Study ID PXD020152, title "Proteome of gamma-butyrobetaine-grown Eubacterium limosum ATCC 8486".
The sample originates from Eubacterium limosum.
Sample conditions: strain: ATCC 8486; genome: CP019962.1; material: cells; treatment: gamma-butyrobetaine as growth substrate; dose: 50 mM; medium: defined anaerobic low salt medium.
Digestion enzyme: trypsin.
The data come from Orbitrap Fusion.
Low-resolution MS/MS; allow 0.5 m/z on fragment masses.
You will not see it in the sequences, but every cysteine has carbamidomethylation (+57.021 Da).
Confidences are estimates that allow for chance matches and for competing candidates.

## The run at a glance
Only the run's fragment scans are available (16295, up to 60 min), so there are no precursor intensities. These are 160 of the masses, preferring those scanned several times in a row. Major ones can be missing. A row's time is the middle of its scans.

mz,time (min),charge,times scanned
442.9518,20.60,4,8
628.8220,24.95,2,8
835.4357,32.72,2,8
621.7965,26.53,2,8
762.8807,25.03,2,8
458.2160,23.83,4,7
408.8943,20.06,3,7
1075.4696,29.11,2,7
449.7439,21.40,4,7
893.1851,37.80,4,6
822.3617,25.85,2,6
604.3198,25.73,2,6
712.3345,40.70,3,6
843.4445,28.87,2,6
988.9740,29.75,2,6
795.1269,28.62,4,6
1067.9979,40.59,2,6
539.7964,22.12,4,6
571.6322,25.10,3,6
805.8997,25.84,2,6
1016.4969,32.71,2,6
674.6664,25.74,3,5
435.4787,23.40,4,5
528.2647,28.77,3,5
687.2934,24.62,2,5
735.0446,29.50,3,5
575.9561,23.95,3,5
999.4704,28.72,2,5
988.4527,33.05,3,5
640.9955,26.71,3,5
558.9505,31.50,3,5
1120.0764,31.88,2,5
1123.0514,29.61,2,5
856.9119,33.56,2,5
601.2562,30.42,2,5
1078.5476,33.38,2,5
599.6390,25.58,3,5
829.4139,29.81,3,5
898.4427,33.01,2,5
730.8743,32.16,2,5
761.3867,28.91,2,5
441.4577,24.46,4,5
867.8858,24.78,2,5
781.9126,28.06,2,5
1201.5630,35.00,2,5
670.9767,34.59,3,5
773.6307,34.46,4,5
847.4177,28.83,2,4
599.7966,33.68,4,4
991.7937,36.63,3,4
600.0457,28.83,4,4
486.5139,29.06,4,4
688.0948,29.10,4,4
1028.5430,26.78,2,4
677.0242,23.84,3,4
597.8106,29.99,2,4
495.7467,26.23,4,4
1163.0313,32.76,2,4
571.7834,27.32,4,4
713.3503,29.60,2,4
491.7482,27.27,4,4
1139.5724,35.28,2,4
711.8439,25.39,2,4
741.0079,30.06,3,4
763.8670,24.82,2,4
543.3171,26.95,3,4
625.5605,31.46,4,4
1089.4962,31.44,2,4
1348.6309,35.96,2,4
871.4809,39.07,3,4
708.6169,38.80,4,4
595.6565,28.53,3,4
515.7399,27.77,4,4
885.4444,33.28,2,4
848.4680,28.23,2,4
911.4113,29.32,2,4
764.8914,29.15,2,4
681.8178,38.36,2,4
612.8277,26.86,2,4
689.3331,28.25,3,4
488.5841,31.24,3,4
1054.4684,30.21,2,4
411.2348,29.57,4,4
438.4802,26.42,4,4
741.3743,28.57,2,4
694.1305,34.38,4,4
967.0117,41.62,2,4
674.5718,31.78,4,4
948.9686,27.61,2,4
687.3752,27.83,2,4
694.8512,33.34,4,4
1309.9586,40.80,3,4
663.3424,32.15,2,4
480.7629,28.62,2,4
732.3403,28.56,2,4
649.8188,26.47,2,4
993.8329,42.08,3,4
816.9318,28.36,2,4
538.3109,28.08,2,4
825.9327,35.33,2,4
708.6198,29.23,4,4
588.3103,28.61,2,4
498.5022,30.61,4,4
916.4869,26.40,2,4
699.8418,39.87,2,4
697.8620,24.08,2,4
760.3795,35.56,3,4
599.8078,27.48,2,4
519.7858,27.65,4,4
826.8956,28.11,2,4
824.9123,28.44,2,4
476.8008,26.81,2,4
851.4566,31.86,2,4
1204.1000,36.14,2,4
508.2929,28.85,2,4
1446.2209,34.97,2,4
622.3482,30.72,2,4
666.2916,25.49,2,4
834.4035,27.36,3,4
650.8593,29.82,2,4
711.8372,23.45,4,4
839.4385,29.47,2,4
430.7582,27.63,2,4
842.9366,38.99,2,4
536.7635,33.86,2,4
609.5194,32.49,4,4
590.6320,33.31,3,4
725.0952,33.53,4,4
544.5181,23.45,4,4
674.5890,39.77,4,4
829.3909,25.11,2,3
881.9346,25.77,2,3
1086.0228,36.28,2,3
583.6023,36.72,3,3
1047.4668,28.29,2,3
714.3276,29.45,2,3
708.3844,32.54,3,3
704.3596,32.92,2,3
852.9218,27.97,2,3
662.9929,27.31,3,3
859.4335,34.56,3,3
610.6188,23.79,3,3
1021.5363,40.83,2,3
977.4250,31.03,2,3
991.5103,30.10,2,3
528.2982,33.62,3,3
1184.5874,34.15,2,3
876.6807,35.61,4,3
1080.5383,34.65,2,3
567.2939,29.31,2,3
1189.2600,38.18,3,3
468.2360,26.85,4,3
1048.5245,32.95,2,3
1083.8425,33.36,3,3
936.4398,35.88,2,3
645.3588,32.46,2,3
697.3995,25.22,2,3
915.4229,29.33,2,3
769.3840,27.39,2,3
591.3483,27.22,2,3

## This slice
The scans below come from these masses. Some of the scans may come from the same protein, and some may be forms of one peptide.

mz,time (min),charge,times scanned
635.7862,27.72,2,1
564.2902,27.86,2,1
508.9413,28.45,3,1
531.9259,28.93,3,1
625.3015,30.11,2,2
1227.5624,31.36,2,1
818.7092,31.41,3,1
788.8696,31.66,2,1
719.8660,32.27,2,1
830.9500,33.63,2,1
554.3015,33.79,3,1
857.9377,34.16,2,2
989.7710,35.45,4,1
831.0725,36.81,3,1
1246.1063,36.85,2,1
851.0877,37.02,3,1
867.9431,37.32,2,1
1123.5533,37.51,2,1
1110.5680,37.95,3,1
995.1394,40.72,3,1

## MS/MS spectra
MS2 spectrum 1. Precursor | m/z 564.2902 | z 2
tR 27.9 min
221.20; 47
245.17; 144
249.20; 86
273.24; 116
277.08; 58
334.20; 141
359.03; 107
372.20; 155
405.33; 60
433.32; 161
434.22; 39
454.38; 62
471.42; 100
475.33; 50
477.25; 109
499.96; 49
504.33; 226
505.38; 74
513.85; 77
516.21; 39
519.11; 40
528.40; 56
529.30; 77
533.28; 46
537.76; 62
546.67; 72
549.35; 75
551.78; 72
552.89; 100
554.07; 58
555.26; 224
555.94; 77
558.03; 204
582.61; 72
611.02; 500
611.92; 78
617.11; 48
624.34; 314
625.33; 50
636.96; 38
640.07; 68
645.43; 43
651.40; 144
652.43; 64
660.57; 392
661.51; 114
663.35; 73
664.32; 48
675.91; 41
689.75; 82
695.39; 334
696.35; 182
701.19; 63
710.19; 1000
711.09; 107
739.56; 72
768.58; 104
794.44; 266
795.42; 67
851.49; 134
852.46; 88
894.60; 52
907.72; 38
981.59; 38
Interpretation: GYIVAFDQSK
Confidence: very strong, 99%
Peaks accounted for:
477.25	y4
624.34	y5
695.39	y6
794.44	y7
454.38	y8²⁺
221.20	b2
334.20	b3
433.32	b4
504.33	b5
651.40	b6
894.60	b8
981.59	b9
405.33	a4
555.26	p-H2O²⁺
434.22	b4+i
505.38	b5+i
625.33	y5+i
652.43	b6+i
696.35	y6+i
795.42	y7+i

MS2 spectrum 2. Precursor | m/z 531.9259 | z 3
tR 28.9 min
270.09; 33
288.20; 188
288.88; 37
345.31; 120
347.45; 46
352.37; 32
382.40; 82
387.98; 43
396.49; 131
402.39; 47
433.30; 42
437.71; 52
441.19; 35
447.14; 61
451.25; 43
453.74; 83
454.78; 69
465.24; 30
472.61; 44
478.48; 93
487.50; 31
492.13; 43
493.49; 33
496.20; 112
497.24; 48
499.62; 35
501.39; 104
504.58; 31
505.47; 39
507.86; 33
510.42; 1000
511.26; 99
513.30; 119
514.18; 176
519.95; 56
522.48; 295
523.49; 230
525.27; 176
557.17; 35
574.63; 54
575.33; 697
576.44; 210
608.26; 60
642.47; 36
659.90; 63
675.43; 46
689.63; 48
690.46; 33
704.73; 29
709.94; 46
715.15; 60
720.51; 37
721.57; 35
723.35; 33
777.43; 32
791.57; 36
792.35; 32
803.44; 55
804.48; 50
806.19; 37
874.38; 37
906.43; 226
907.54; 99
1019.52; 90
Interpretation: DTKDFLADIPSEDK
Confidence: very strong, 99%
Peaks accounted for:
575.33	y5
288.20	y5²⁺
803.44	y7
402.39	y7²⁺
874.38	y8
345.31	b3
720.51	b6
791.57	b7
396.49	b7²⁺
906.43	b8
453.74	b8²⁺
1019.52	b9
510.42	b9²⁺
501.39	b9-H2O²⁺
576.44	y5+i
907.54	b8+i

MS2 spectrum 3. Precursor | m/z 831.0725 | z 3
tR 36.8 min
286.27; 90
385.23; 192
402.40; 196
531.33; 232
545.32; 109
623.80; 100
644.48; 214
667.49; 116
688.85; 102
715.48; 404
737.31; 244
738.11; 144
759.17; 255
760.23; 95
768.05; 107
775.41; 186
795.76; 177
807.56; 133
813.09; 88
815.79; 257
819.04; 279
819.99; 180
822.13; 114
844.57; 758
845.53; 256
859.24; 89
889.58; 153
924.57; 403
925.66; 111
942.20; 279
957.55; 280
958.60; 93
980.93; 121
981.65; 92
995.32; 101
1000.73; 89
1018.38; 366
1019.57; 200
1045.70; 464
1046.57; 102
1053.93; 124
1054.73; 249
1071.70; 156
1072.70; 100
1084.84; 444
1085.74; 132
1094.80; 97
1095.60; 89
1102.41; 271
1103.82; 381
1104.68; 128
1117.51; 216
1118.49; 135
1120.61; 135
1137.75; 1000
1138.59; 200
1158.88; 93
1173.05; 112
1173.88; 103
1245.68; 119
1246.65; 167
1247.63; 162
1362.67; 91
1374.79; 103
Interpretation: DGIVCTEGWVESSNIEALELAAK
Confidence: very strong, 99%
Peaks accounted for:
402.40	y4
531.33	y5
644.48	y6
715.48	y7
844.57	y8
957.55	y9
1071.70	y10
1245.68	y12
1374.79	y13
737.31	y14²⁺
859.24	y16²⁺
1053.93	y19²⁺
1103.82	y20²⁺
286.27	b3
385.23	b4
545.32	b5
775.41	b7
1018.38	b9
1117.51	b10
1246.65	b11
667.49	b12²⁺
768.05	b14²⁺
924.57	b17²⁺
980.93	b18²⁺
1045.70	b19²⁺
1137.75	b21²⁺
1173.05	b22²⁺
623.80	b11²⁺ or y12²⁺
845.53	y8+i
958.60	y9+i
1019.57	b9+i
1072.70	y10+i
1118.49	b10+i
1247.63	b11+i

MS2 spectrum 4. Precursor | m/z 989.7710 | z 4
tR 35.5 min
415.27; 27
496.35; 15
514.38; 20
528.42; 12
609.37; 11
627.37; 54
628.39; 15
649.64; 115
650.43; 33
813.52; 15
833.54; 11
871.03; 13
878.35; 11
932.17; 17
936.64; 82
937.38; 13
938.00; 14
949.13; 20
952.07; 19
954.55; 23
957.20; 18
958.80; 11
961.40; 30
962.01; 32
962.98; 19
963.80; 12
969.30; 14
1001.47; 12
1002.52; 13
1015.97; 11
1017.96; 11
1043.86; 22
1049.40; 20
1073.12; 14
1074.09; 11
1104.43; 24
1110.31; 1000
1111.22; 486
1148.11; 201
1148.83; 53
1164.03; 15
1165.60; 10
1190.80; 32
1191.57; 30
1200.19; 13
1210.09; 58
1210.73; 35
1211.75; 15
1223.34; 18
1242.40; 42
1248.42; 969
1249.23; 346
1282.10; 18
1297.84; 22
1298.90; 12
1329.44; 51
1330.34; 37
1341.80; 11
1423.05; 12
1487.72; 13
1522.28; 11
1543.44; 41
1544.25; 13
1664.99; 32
Interpretation: unknown

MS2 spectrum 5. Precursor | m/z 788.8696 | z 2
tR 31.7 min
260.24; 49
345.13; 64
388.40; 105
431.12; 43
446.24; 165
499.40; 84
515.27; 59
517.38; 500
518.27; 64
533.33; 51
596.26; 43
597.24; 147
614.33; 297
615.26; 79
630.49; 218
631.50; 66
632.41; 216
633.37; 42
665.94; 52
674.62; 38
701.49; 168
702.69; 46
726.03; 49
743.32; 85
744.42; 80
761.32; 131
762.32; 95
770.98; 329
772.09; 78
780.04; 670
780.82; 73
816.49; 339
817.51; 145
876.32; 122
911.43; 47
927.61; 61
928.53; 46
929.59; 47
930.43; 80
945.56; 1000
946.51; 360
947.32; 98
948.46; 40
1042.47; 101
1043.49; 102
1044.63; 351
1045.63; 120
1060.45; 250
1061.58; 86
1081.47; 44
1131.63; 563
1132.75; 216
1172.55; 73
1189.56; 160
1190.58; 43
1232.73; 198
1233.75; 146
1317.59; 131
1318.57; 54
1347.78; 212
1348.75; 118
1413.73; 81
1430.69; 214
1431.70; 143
Interpretation: NDDTSVEDALEQLK
Confidence: very strong, 99%
Peaks accounted for:
260.24	y2
388.40	y3
517.38	y4
630.49	y5
701.49	y6
816.49	y7
945.56	y8
1044.63	y9
1131.63	y10
1232.73	y11
1347.78	y12
674.62	y12²⁺
345.13	b3
446.24	b4
533.33	b5
632.41	b6
761.32	b7
876.32	b8
1060.45	b10
1189.56	b11
1317.59	b12
1430.69	b13
499.40	y4-H2O
927.61	y8-H2O
515.27	b5-H2O
614.33	b6-H2O
743.32	b7-H2O
930.43	b9-NH3
1042.47	b10-H2O
1043.49	b10-NH3
1172.55	b11-NH3
1413.73	b13-NH3
780.04	p-H2O²⁺
518.27	y4+i
631.50	y5+i
633.37	b6+i
817.51	y7+i
946.51	y8+i
1045.63	y9+i
1061.58	b10+i
1132.75	y10+i
1190.58	b11+i
1233.75	y11+i
1318.57	b12+i
1348.75	y12+i
1431.70	b13+i

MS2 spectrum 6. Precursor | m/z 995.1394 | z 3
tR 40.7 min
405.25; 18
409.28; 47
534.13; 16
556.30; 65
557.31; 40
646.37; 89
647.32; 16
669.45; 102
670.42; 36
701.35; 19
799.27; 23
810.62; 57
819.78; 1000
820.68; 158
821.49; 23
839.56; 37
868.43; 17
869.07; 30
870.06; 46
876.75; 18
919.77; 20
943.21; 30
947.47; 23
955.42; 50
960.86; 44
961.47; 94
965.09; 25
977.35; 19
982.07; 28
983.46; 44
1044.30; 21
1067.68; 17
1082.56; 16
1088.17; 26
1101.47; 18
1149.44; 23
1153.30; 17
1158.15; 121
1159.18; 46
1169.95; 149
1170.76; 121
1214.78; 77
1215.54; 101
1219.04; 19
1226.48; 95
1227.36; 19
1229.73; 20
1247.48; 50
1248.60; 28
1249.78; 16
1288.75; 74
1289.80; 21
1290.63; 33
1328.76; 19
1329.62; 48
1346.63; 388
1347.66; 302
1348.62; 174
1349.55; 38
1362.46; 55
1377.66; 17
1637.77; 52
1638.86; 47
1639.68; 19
Interpretation: QYLQLPMEDEVPNDDELDGILFFSR
Confidence: strong, 90%
Peaks accounted for:
409.28	y3
556.30	y4
669.45	y5
839.56	y7
1637.77	y14
819.78	y14²⁺
869.07	y15²⁺
1169.95	y20²⁺
1226.48	y21²⁺
405.25	b3
646.37	b5
1247.48	b10
1158.15	b20²⁺
1214.78	b21²⁺
982.07	y17-H2O²⁺
1329.62	b11-NH3
1346.63	b11 or y23²⁺
647.32	b5+i
670.42	y5+i
1248.60	b10+i
1638.86	y14+i

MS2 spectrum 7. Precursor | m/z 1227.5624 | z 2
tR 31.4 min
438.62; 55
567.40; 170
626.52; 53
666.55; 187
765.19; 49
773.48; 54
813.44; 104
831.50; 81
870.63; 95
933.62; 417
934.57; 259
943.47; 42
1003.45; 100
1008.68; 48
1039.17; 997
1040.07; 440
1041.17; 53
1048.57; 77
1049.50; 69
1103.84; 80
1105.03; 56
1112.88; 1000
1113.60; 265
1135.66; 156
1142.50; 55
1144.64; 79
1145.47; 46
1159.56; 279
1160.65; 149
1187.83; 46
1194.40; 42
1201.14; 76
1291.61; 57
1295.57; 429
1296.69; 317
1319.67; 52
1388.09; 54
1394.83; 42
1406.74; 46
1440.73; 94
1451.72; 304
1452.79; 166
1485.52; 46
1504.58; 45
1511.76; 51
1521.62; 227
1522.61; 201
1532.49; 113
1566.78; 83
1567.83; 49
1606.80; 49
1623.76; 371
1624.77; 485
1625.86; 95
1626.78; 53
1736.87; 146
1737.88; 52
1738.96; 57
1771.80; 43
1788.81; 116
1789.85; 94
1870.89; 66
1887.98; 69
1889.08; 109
Interpretation: TEFPNELGDGVCSDPAVVEAYGK
Confidence: very strong, 99%
Peaks accounted for:
567.40	y5
666.55	y6
1048.57	y10
1135.66	y11
1295.57	y12
1394.83	y13
1451.72	y14
1566.78	y15
1623.76	y16
1736.87	y17
1039.17	y20²⁺
1112.88	y21²⁺
831.50	b7
1003.45	b9
1159.56	b11
1319.67	b12
1406.74	b13
1521.62	b14
1788.81	b17
1887.98	b18
1606.80	y16-NH3
1103.84	y21-H2O²⁺
813.44	b7-H2O
1142.50	b11-NH3
1504.58	b14-NH3
1771.80	b17-NH3
1870.89	b18-NH3
1291.61	a12
933.62	y9 or y18²⁺
1160.65	b11+i
1296.69	y12+i
1452.79	y14+i
1522.61	b14+i
1567.83	y15+i
1737.88	y17+i
1789.85	b17+i

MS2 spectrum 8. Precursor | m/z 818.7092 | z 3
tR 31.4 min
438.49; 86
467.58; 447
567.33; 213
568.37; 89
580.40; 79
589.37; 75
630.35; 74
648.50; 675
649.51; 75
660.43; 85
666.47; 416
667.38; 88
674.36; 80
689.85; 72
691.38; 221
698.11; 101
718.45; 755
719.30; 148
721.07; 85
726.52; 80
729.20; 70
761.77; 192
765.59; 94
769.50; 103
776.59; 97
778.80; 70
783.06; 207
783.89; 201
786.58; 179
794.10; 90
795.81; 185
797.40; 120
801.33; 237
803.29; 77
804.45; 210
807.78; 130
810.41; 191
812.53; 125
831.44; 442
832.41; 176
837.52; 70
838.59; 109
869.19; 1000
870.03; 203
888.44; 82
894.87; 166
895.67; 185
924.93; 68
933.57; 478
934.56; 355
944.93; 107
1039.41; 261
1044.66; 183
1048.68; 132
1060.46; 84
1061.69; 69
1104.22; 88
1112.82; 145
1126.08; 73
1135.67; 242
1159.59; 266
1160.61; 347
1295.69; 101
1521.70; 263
Same neutral mass as scan 7, in a different charge state and at about the same time. Recurring here: scan 7's b14, y5, y6, y10, y11, y12, y20²⁺ and y21²⁺.
Interpretation: TEFPNELGDGVCSDPAVVEAYGK
Confidence: very strong, 99%
Peaks accounted for:
567.33	y5
666.47	y6
765.59	y7
933.57	y9
467.58	y9²⁺
1048.68	y10
1135.67	y11
1295.69	y12
648.50	y12²⁺
698.11	y13²⁺
726.52	y14²⁺
812.53	y16²⁺
869.19	y17²⁺
1039.41	y20²⁺
1112.82	y21²⁺
589.37	b5
718.45	b6
831.44	b7
888.44	b8
1060.46	b10
1159.59	b11
580.40	b11²⁺
660.43	b12²⁺
1521.70	b14
894.87	b17²⁺
1044.66	b20²⁺
1126.08	b21²⁺
667.38	y6+i
719.30	b6+i
832.41	b7+i
934.56	y9+i

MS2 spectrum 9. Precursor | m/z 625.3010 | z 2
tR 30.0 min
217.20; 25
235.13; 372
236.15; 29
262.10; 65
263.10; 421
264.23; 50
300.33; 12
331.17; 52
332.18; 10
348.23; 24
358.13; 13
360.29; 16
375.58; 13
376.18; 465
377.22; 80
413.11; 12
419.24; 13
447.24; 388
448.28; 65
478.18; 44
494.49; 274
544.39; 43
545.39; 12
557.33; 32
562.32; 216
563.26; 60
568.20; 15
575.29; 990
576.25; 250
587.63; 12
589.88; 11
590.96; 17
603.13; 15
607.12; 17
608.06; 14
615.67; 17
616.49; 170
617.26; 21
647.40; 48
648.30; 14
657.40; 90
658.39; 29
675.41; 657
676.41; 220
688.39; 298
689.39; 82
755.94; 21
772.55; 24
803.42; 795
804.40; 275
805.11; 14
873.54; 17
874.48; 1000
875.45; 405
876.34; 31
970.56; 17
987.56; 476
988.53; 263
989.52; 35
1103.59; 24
Against scan 2, the neutral mass is about 344.17 Da lighter. Shared peaks include that scan's y5, y7 and y8. Moved by the same mass: that scan's b6 to 376.18 (b3 here), b7 to 447.24 (b4 here), b8 to 562.32 (b5 here), b9 to 675.41 (b6 here).
Interpretation: DFLADIPSEDK
Confidence: very strong, 99%
Peaks accounted for:
262.10	y2
478.18	y4
575.29	y5
688.39	y6
803.42	y7
874.48	y8
987.56	y9
494.49	y9²⁺
263.10	b2
376.18	b3
447.24	b4
562.32	b5
675.41	b6
772.55	b7
988.53	b9
1103.59	b10
557.33	y5-H2O
544.39	b5-H2O
657.40	b6-H2O
235.13	a2
348.23	a3
647.40	a6
616.49	p-H2O²⁺
377.22	b3+i
448.28	b4+i
545.39	b5-H2O+i
563.26	b5+i
576.25	y5+i
676.41	b6+i
689.39	y6+i
804.40	y7+i
875.45	y8+i
989.52	b9+i

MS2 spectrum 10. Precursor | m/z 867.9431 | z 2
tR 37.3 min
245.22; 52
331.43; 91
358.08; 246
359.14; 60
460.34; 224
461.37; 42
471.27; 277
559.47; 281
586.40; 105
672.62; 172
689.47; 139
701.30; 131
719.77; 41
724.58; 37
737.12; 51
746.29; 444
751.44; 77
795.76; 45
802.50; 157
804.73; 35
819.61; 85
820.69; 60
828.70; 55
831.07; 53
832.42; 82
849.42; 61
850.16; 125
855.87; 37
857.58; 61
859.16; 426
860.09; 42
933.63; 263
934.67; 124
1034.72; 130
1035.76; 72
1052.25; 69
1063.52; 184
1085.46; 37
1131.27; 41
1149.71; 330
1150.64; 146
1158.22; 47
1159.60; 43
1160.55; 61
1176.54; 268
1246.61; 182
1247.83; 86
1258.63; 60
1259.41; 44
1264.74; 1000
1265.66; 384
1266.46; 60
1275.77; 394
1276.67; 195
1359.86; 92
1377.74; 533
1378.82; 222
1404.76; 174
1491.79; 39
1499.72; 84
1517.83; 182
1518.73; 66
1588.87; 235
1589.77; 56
Interpretation: DEIIDDTNFIVELAK
Confidence: very strong, 99%
Peaks accounted for:
331.43	y3
460.34	y4
559.47	y5
672.62	y6
819.61	y7
933.63	y8
1034.72	y9
1149.71	y10
1264.74	y11
1377.74	y12
689.47	y12²⁺
746.29	y13²⁺
245.22	b2
471.27	b4
586.40	b5
701.30	b6
802.50	b7
1063.52	b9
1176.54	b10
1275.77	b11
1404.76	b12
1517.83	b13
1588.87	b14
1359.86	y12-H2O
737.12	y13-H2O²⁺
1159.60	b10-NH3
1258.63	b11-NH3
1499.72	b13-H2O
859.16	p-H2O²⁺
461.37	y4+i
934.67	y8+i
1035.76	y9+i
1150.64	y10+i
1265.66	y11+i
1276.67	b11+i
1378.82	y12+i
1518.73	b13+i
1589.77	b14+i

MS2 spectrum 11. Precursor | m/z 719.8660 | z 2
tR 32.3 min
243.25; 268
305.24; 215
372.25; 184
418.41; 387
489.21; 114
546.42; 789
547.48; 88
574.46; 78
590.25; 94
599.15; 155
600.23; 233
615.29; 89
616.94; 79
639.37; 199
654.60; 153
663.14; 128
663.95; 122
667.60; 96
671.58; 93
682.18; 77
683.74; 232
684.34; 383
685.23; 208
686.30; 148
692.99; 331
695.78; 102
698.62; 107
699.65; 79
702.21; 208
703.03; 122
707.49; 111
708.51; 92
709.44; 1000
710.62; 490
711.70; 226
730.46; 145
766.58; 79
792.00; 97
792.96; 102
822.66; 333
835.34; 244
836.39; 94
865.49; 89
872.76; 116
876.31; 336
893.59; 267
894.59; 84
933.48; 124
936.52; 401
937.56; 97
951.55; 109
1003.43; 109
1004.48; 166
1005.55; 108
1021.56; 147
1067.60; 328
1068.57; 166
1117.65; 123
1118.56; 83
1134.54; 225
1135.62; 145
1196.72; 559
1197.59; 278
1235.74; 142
Interpretation: LEEMNLYGAITGK
Confidence: very strong, 99%
Peaks accounted for:
305.24	y3
418.41	y4
546.42	y6
709.44	y7
822.66	y8
936.52	y9
1067.60	y10
1196.72	y11
243.25	b2
372.25	b3
730.46	b6
893.59	b7
1021.56	b9
1134.54	b10
1235.74	b11
600.23	b5-NH3
933.48	b8-NH3
1004.48	b9-NH3
1117.65	b10-NH3
865.49	a7
547.48	y6+i
710.62	y7+i
894.59	b7+i
937.56	y9+i
1005.55	b9-NH3+i
1068.57	y10+i
1118.56	b10-NH3+i
1135.62	b10+i
1197.59	y11+i

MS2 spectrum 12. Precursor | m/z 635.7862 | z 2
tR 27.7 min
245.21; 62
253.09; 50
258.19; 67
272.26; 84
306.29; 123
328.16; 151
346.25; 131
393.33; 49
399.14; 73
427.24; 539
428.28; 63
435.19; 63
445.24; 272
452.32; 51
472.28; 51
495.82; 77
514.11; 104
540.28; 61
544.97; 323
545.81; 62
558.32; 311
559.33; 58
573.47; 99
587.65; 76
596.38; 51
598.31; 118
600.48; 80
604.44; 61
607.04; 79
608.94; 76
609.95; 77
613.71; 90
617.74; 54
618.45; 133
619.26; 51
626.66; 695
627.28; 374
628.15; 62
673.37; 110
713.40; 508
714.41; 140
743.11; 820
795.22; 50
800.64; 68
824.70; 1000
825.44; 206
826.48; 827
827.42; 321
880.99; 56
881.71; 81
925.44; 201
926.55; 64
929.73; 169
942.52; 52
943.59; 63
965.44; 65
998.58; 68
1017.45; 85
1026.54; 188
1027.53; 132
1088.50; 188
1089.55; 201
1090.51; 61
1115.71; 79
Interpretation: DETVIDYEMR
Confidence: very strong, 99%
Peaks accounted for:
306.29	y2
435.19	y3
598.31	y4
713.40	y5
826.48	y6
925.44	y7
1026.54	y8
514.11	y8²⁺
245.21	b2
346.25	b3
445.24	b4
558.32	b5
673.37	b6
965.44	b8
328.16	b3-H2O
427.24	b4-H2O
540.28	b5-H2O
626.66	p-H2O²⁺
428.28	b4-H2O+i
559.33	b5+i
714.41	y5+i
827.42	y6+i
926.55	y7+i
1027.53	y8+i

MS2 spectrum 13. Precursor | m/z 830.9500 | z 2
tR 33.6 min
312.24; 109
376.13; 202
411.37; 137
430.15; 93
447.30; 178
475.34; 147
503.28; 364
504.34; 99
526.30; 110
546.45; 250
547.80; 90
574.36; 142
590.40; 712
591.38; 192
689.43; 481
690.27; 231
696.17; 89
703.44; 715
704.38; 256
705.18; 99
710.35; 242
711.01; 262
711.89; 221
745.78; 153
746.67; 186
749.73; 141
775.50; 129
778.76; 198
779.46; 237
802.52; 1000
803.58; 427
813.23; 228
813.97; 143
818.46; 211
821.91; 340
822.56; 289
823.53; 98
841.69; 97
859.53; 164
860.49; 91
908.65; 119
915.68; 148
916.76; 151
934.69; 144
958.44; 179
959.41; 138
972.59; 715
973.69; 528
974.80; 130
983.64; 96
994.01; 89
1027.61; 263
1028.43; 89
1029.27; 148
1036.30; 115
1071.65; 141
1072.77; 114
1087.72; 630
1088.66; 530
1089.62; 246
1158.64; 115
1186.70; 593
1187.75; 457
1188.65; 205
Interpretation: YPDVVDGIVLSGGLTR
Confidence: very strong, 99%
Peaks accounted for:
503.28	y5
590.40	y6
703.44	y7
802.52	y8
915.68	y9
972.59	y10
1087.72	y11
1186.70	y12
376.13	b3
475.34	b4
574.36	b5
689.43	b6
859.53	b8
958.44	b9
1071.65	b10
1158.64	b11
447.30	a4
821.91	p-H2O²⁺
504.34	y5+i
591.38	y6+i
690.27	b6+i
704.38	y7+i
803.58	y8+i
860.49	b8+i
959.41	b9+i
973.69	y10+i
1072.77	b10+i
1088.66	y11+i
1187.75	y12+i

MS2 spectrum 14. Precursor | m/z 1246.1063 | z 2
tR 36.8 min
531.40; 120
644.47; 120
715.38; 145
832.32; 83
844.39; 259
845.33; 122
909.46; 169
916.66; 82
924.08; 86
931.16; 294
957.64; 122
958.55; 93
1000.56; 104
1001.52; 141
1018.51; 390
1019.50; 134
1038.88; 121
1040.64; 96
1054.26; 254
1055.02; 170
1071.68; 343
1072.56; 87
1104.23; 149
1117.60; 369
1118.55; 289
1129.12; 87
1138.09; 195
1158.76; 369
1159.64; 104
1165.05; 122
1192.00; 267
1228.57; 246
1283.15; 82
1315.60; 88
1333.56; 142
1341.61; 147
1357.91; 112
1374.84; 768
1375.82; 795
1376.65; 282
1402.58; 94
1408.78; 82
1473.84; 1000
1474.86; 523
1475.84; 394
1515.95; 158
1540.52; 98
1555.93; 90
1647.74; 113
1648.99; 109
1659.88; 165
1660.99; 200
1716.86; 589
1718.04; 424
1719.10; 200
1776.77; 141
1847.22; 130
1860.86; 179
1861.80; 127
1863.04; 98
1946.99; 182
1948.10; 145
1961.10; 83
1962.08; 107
The same neutral mass as scan 3, in a different charge state and at about the same time. Shared peaks include scan 3's b10, y5, y6, y7, y9, y10, y13 and y19²⁺.
Interpretation: DGIVCTEGWVESSNIEALELAAK
Confidence: very strong, 99%
Peaks accounted for:
531.40	y5
644.47	y6
715.38	y7
957.64	y9
1071.68	y10
1158.76	y11
1374.84	y13
1473.84	y14
1659.88	y15
1716.86	y16
1946.99	y18
1054.26	y19²⁺
832.32	b8
1018.51	b9
1117.60	b10
1333.56	b12
1647.74	b15
1776.77	b16
1961.10	b18
1000.56	b9-H2O
1001.52	b9-NH3
1228.57	b11-H2O
1315.60	b12-H2O
1402.58	b13-H2O
958.55	y9+i
1019.50	b9+i
1072.56	y10+i
1118.55	b10+i
1159.64	y11+i
1375.82	y13+i
1474.86	y14+i
1660.99	y15+i
1718.04	y16+i
1948.10	y18+i
1962.08	b18+i

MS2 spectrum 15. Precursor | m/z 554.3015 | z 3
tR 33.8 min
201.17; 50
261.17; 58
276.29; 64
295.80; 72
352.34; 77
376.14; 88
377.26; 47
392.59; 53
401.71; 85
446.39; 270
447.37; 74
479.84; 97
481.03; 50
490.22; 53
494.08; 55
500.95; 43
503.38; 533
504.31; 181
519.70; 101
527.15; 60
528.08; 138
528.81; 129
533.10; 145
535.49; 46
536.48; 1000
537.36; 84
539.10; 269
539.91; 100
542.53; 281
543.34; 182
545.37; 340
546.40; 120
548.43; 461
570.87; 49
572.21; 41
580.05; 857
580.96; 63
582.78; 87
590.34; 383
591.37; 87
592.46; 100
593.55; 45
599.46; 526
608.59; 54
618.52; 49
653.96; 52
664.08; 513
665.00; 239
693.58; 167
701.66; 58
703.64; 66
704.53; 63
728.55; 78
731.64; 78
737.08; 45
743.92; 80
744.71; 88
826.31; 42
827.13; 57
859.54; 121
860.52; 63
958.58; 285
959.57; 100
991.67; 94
The same neutral mass as scan 13, in a different charge state and at about the same time. Recurring here: that scan's b3, b8, b9, y5 and y6.
Interpretation: YPDVVDGIVLSGGLTR
Confidence: very strong, 99%
Peaks accounted for:
276.29	y2
446.39	y4
503.38	y5
590.34	y6
295.80	y6²⁺
352.34	y7²⁺
401.71	y8²⁺
261.17	b2
376.14	b3
859.54	b8
958.58	b9
479.84	b9²⁺
536.48	b10²⁺
580.05	b11²⁺
608.59	b12²⁺
693.58	b14²⁺
743.92	b15²⁺
570.87	b11-H2O²⁺
599.46	b12-H2O²⁺
548.43	p-H2O³⁺
447.37	y4+i
504.31	y5+i
591.37	y6+i
860.52	b8+i
959.57	b9+i

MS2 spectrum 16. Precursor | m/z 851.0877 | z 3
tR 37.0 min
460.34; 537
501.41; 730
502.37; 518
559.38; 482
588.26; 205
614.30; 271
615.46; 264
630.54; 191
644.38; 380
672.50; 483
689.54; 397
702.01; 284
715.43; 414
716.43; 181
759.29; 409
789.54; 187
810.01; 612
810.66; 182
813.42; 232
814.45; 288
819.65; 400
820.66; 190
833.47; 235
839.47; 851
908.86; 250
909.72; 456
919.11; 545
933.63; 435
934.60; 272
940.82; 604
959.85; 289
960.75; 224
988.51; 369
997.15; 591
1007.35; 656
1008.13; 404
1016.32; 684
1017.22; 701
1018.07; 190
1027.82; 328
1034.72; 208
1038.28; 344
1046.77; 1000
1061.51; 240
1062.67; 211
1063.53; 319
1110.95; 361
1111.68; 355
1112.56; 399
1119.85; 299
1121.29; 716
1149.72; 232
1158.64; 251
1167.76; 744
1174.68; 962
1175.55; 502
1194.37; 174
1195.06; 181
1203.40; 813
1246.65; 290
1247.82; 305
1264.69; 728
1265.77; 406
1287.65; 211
Compared with scan 10, the neutral mass is about 816.37 Da heavier. The peaks in common include scan 10's y5, y6, y7, y8, y9, y10, y11 and y12²⁺. Shifted by that mass: scan 10's b2 to 1061.51 (b8 here), b4 to 1287.65 (b10 here).
Interpretation: YFYTNKDEIIDDTNFIVELAK
Confidence: very strong, 99%
Peaks accounted for:
460.34	y4
559.38	y5
672.50	y6
819.65	y7
933.63	y8
1034.72	y9
1149.72	y10
1264.69	y11
689.54	y12²⁺
810.66	y14²⁺
1121.29	y19²⁺
1061.51	b8
1174.68	b9
1287.65	b10
644.38	b10²⁺
702.01	b11²⁺
759.29	b12²⁺
810.01	b13²⁺
940.82	b15²⁺
997.15	b16²⁺
1046.77	b17²⁺
1110.95	b18²⁺
1167.76	b19²⁺
1203.40	b20²⁺
1246.65	y11-H2O
1158.64	b19-H2O²⁺
1194.37	b20-H2O²⁺ or y20²⁺
820.66	y7+i
934.60	y8+i
1175.55	b9+i
1265.77	y11+i

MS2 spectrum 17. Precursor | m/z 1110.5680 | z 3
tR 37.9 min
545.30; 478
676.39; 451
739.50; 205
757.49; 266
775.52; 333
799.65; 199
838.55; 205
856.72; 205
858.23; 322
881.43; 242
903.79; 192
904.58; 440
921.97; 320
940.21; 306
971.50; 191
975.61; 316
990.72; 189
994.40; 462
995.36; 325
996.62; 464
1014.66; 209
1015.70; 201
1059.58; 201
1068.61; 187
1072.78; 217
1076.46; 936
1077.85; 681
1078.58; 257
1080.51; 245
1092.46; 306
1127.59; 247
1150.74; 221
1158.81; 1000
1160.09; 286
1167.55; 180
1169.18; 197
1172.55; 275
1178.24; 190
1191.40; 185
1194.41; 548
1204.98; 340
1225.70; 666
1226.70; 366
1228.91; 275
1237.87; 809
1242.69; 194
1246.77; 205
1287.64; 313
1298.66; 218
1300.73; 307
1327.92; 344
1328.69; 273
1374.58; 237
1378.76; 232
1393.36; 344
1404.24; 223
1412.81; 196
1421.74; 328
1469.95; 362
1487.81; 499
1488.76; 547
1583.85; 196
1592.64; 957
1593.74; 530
Interpretation: VSEGTIAVVSAGTSDIPVAEEAAVTAEVMGNQVK
Confidence: strong, 90%
Peaks accounted for:
545.30	y5
676.39	y6
775.52	y7
904.58	y8
975.61	y9
1076.46	y10
1246.77	y12
921.97	y18²⁺
1158.81	y23²⁺
1194.41	y24²⁺
1237.87	y25²⁺
1287.64	y26²⁺
757.49	b8
856.72	b9
1014.66	b11
1172.55	b13
1374.58	b15
1487.81	b16
1127.59	b24²⁺
1178.24	b25²⁺
1327.92	b28²⁺
1393.36	b29²⁺
1421.74	b30²⁺
1592.64	b33²⁺
1059.58	y10-NH3
739.50	b8-H2O
838.55	b9-H2O
996.62	b11-H2O
1169.18	b25-H2O²⁺
1412.81	b30-H2O²⁺
1488.76	b16+i

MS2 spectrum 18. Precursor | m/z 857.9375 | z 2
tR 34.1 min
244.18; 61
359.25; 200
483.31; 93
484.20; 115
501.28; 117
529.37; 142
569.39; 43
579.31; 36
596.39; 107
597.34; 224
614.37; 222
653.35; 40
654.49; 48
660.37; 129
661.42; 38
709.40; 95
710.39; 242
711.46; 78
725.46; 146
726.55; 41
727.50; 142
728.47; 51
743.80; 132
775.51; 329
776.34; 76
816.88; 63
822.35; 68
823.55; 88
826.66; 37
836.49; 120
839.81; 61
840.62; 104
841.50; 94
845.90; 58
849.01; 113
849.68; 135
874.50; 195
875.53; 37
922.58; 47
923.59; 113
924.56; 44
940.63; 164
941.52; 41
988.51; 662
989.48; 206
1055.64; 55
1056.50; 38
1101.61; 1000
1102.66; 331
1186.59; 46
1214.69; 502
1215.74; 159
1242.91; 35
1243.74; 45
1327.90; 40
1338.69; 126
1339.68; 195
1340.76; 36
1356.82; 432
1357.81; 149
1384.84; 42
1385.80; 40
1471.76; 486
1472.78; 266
Interpretation: DNTGLIINVDMGLDPK
Confidence: very strong, 99%
Peaks accounted for:
244.18	y2
359.25	y3
529.37	y5
660.37	y6
775.51	y7
874.50	y8
988.51	y9
1101.61	y10
1214.69	y11
1327.90	y12
1384.84	y13
743.80	y14²⁺
501.28	b5
614.37	b6
727.50	b7
841.50	b8
940.63	b9
1055.64	b10
1186.59	b11
1243.74	b12
1356.82	b13
1471.76	b14
483.31	b5-H2O
484.20	b5-NH3
596.39	b6-H2O
597.34	b6-NH3
709.40	b7-H2O
710.39	b7-NH3
823.55	b8-H2O
922.58	b9-H2O
923.59	b9-NH3
1338.69	b13-H2O
1339.68	b13-NH3
849.01	p-H2O²⁺
661.42	y6+i
711.46	b7-NH3+i
728.47	b7+i
776.34	y7+i
875.53	y8+i
924.56	b9-NH3+i
941.52	b9+i
989.48	y9+i
1056.50	b10+i
1102.66	y10+i
1215.74	y11+i
1340.76	b13-NH3+i
1357.81	b13+i
1385.80	y13+i
1472.78	b14+i

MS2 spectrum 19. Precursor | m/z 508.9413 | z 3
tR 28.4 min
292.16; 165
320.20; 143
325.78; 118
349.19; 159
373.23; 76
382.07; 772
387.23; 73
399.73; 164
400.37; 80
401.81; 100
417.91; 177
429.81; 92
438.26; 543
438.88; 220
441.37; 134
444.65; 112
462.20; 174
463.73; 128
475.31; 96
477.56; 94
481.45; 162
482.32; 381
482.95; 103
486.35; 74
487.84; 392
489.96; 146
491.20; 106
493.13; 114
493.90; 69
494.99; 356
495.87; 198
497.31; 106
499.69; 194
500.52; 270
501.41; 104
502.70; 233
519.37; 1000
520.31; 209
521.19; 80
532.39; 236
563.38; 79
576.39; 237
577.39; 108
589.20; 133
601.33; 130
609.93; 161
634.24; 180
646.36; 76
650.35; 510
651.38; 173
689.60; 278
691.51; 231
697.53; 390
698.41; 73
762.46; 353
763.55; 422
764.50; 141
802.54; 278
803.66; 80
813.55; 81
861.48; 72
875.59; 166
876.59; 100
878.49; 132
Interpretation: KYTANLALMGIDSK
Confidence: very strong, 99%
Peaks accounted for:
349.19	y3
462.20	y4
519.37	y5
650.35	y6
763.55	y7
417.91	y8²⁺
292.16	b2
691.51	b6
762.46	b7
875.59	b8
438.26	b8²⁺
532.39	b10²⁺
589.20	b11²⁺
646.36	b12²⁺
494.99	b9-H2O²⁺
382.07	b7²⁺ or y7²⁺
520.31	y5+i
651.38	y6+i
764.50	y7+i
876.59	b8+i

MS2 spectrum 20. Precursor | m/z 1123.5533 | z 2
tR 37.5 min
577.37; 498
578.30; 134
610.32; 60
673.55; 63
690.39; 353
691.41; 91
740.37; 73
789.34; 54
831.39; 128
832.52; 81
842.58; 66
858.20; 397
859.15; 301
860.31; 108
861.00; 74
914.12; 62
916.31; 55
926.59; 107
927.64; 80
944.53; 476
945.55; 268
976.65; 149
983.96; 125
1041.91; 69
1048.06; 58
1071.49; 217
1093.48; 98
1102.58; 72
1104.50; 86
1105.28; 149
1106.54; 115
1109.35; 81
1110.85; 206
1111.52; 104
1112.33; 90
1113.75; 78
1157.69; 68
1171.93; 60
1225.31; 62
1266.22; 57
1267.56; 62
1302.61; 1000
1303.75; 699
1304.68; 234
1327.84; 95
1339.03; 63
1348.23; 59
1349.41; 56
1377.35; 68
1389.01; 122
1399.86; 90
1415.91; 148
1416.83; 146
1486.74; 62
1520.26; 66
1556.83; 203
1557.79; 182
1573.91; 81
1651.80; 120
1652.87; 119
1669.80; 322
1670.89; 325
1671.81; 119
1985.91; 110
Interpretation: DIEEWSALPAEDTVLPAFSR
Confidence: strong, 90%
Peaks accounted for:
577.37	y5
690.39	y6
1302.61	y12
1415.91	y13
1486.74	y14
1573.91	y15
831.39	b7
944.53	b8
1669.80	b15
926.59	b8-H2O
1651.80	b15-H2O
1556.83	b14 or y15-NH3
578.30	y5+i
691.41	y6+i
832.52	b7+i
927.64	b8-H2O+i
945.55	b8+i
1303.75	y12+i
1416.83	y13+i
1652.87	b15-H2O+i
1670.89	b15+i

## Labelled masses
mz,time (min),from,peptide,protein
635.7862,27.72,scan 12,DETVIDYEMR,Uncharacterized protein (A0AAC9QV90)
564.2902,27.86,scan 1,GYIVAFDQSK,Uncharacterized protein (A0AAC9QV90)
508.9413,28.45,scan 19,KYTANLALMGIDSK,Uncharacterized protein (A0AAC9QV90)
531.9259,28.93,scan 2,DTKDFLADIPSEDK,Lysophospholipase (A0AAC9QQZ1)
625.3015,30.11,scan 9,DFLADIPSEDK,Lysophospholipase (A0AAC9QQZ1)
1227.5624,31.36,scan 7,TEFPNELGDGVCSDPAVVEAYGK,Lysophospholipase (A0AAC9QQZ1)
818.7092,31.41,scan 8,TEFPNELGDGVCSDPAVVEAYGK,Lysophospholipase (A0AAC9QQZ1)
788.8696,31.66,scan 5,NDDTSVEDALEQLK,1-(5-phosphoribosyl)-5-amino-4-imidazole-carboxylate carboxylase (A0AAC9QRC4)
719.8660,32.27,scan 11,LEEMNLYGAITGK,hisA
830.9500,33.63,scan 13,YPDVVDGIVLSGGLTR,Lysophospholipase (A0AAC9QQZ1)
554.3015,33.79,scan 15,YPDVVDGIVLSGGLTR,Lysophospholipase (A0AAC9QQZ1)
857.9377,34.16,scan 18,DNTGLIINVDMGLDPK,Lysophospholipase (A0AAC9QQZ1)
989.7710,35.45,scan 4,unknown,-
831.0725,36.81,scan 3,DGIVCTEGWVESSNIEALELAAK,hisA
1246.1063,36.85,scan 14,DGIVCTEGWVESSNIEALELAAK,hisA
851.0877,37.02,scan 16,YFYTNKDEIIDDTNFIVELAK,Lysophospholipase (A0AAC9QQZ1)
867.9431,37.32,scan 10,DEIIDDTNFIVELAK,Lysophospholipase (A0AAC9QQZ1)
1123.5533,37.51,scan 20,DIEEWSALPAEDTVLPAFSR,Electron transfer flavoprotein alpha/beta-subunit N-terminal domain-containing protein (A0AAC9QVD5)
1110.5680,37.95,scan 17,VSEGTIAVVSAGTSDIPVAEEAAVTAEVMGNQVK,1-(5-phosphoribosyl)-5-amino-4-imidazole-carboxylate carboxylase (A0AAC9QRC4)
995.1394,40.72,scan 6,QYLQLPMEDEVPNDDELDGILFFSR,Uncharacterized protein (A0AAC9QV90)

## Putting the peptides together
- Scans 1, 6, 12 and 19: 4 peptides of Uncharacterized protein (B2M23_12390, A0AAC9QV90). These scans cover residues 196-205, 325-338, 375-384 and 411-435 of its 701 residues.
- Scans 2, 7, 8, 9, 10, 13, 15, 16 and 18: 7 peptides of Lysophospholipase (B2M23_00475, A0AAC9QQZ1). These scans cover residues 72-92, 119-173 and 221-234 of its 268 residues.
- Scans 3, 11 and 14: 2 peptides of 1-(5-phosphoribosyl)-5-[(5-phosphoribosylamino)methylideneamino] imidazole-4-carboxamide isomerase (hisA, A0ABT5US75). These scans cover residues 132-154 and 208-220 of its 237 residues.
- Scans 5 and 17: 2 peptides of 1-(5-phosphoribosyl)-5-amino-4-imidazole-carboxylate carboxylase (B2M23_01615, A0AAC9QRC4). These scans cover residues 15-28 and 117-150 of its 250 residues.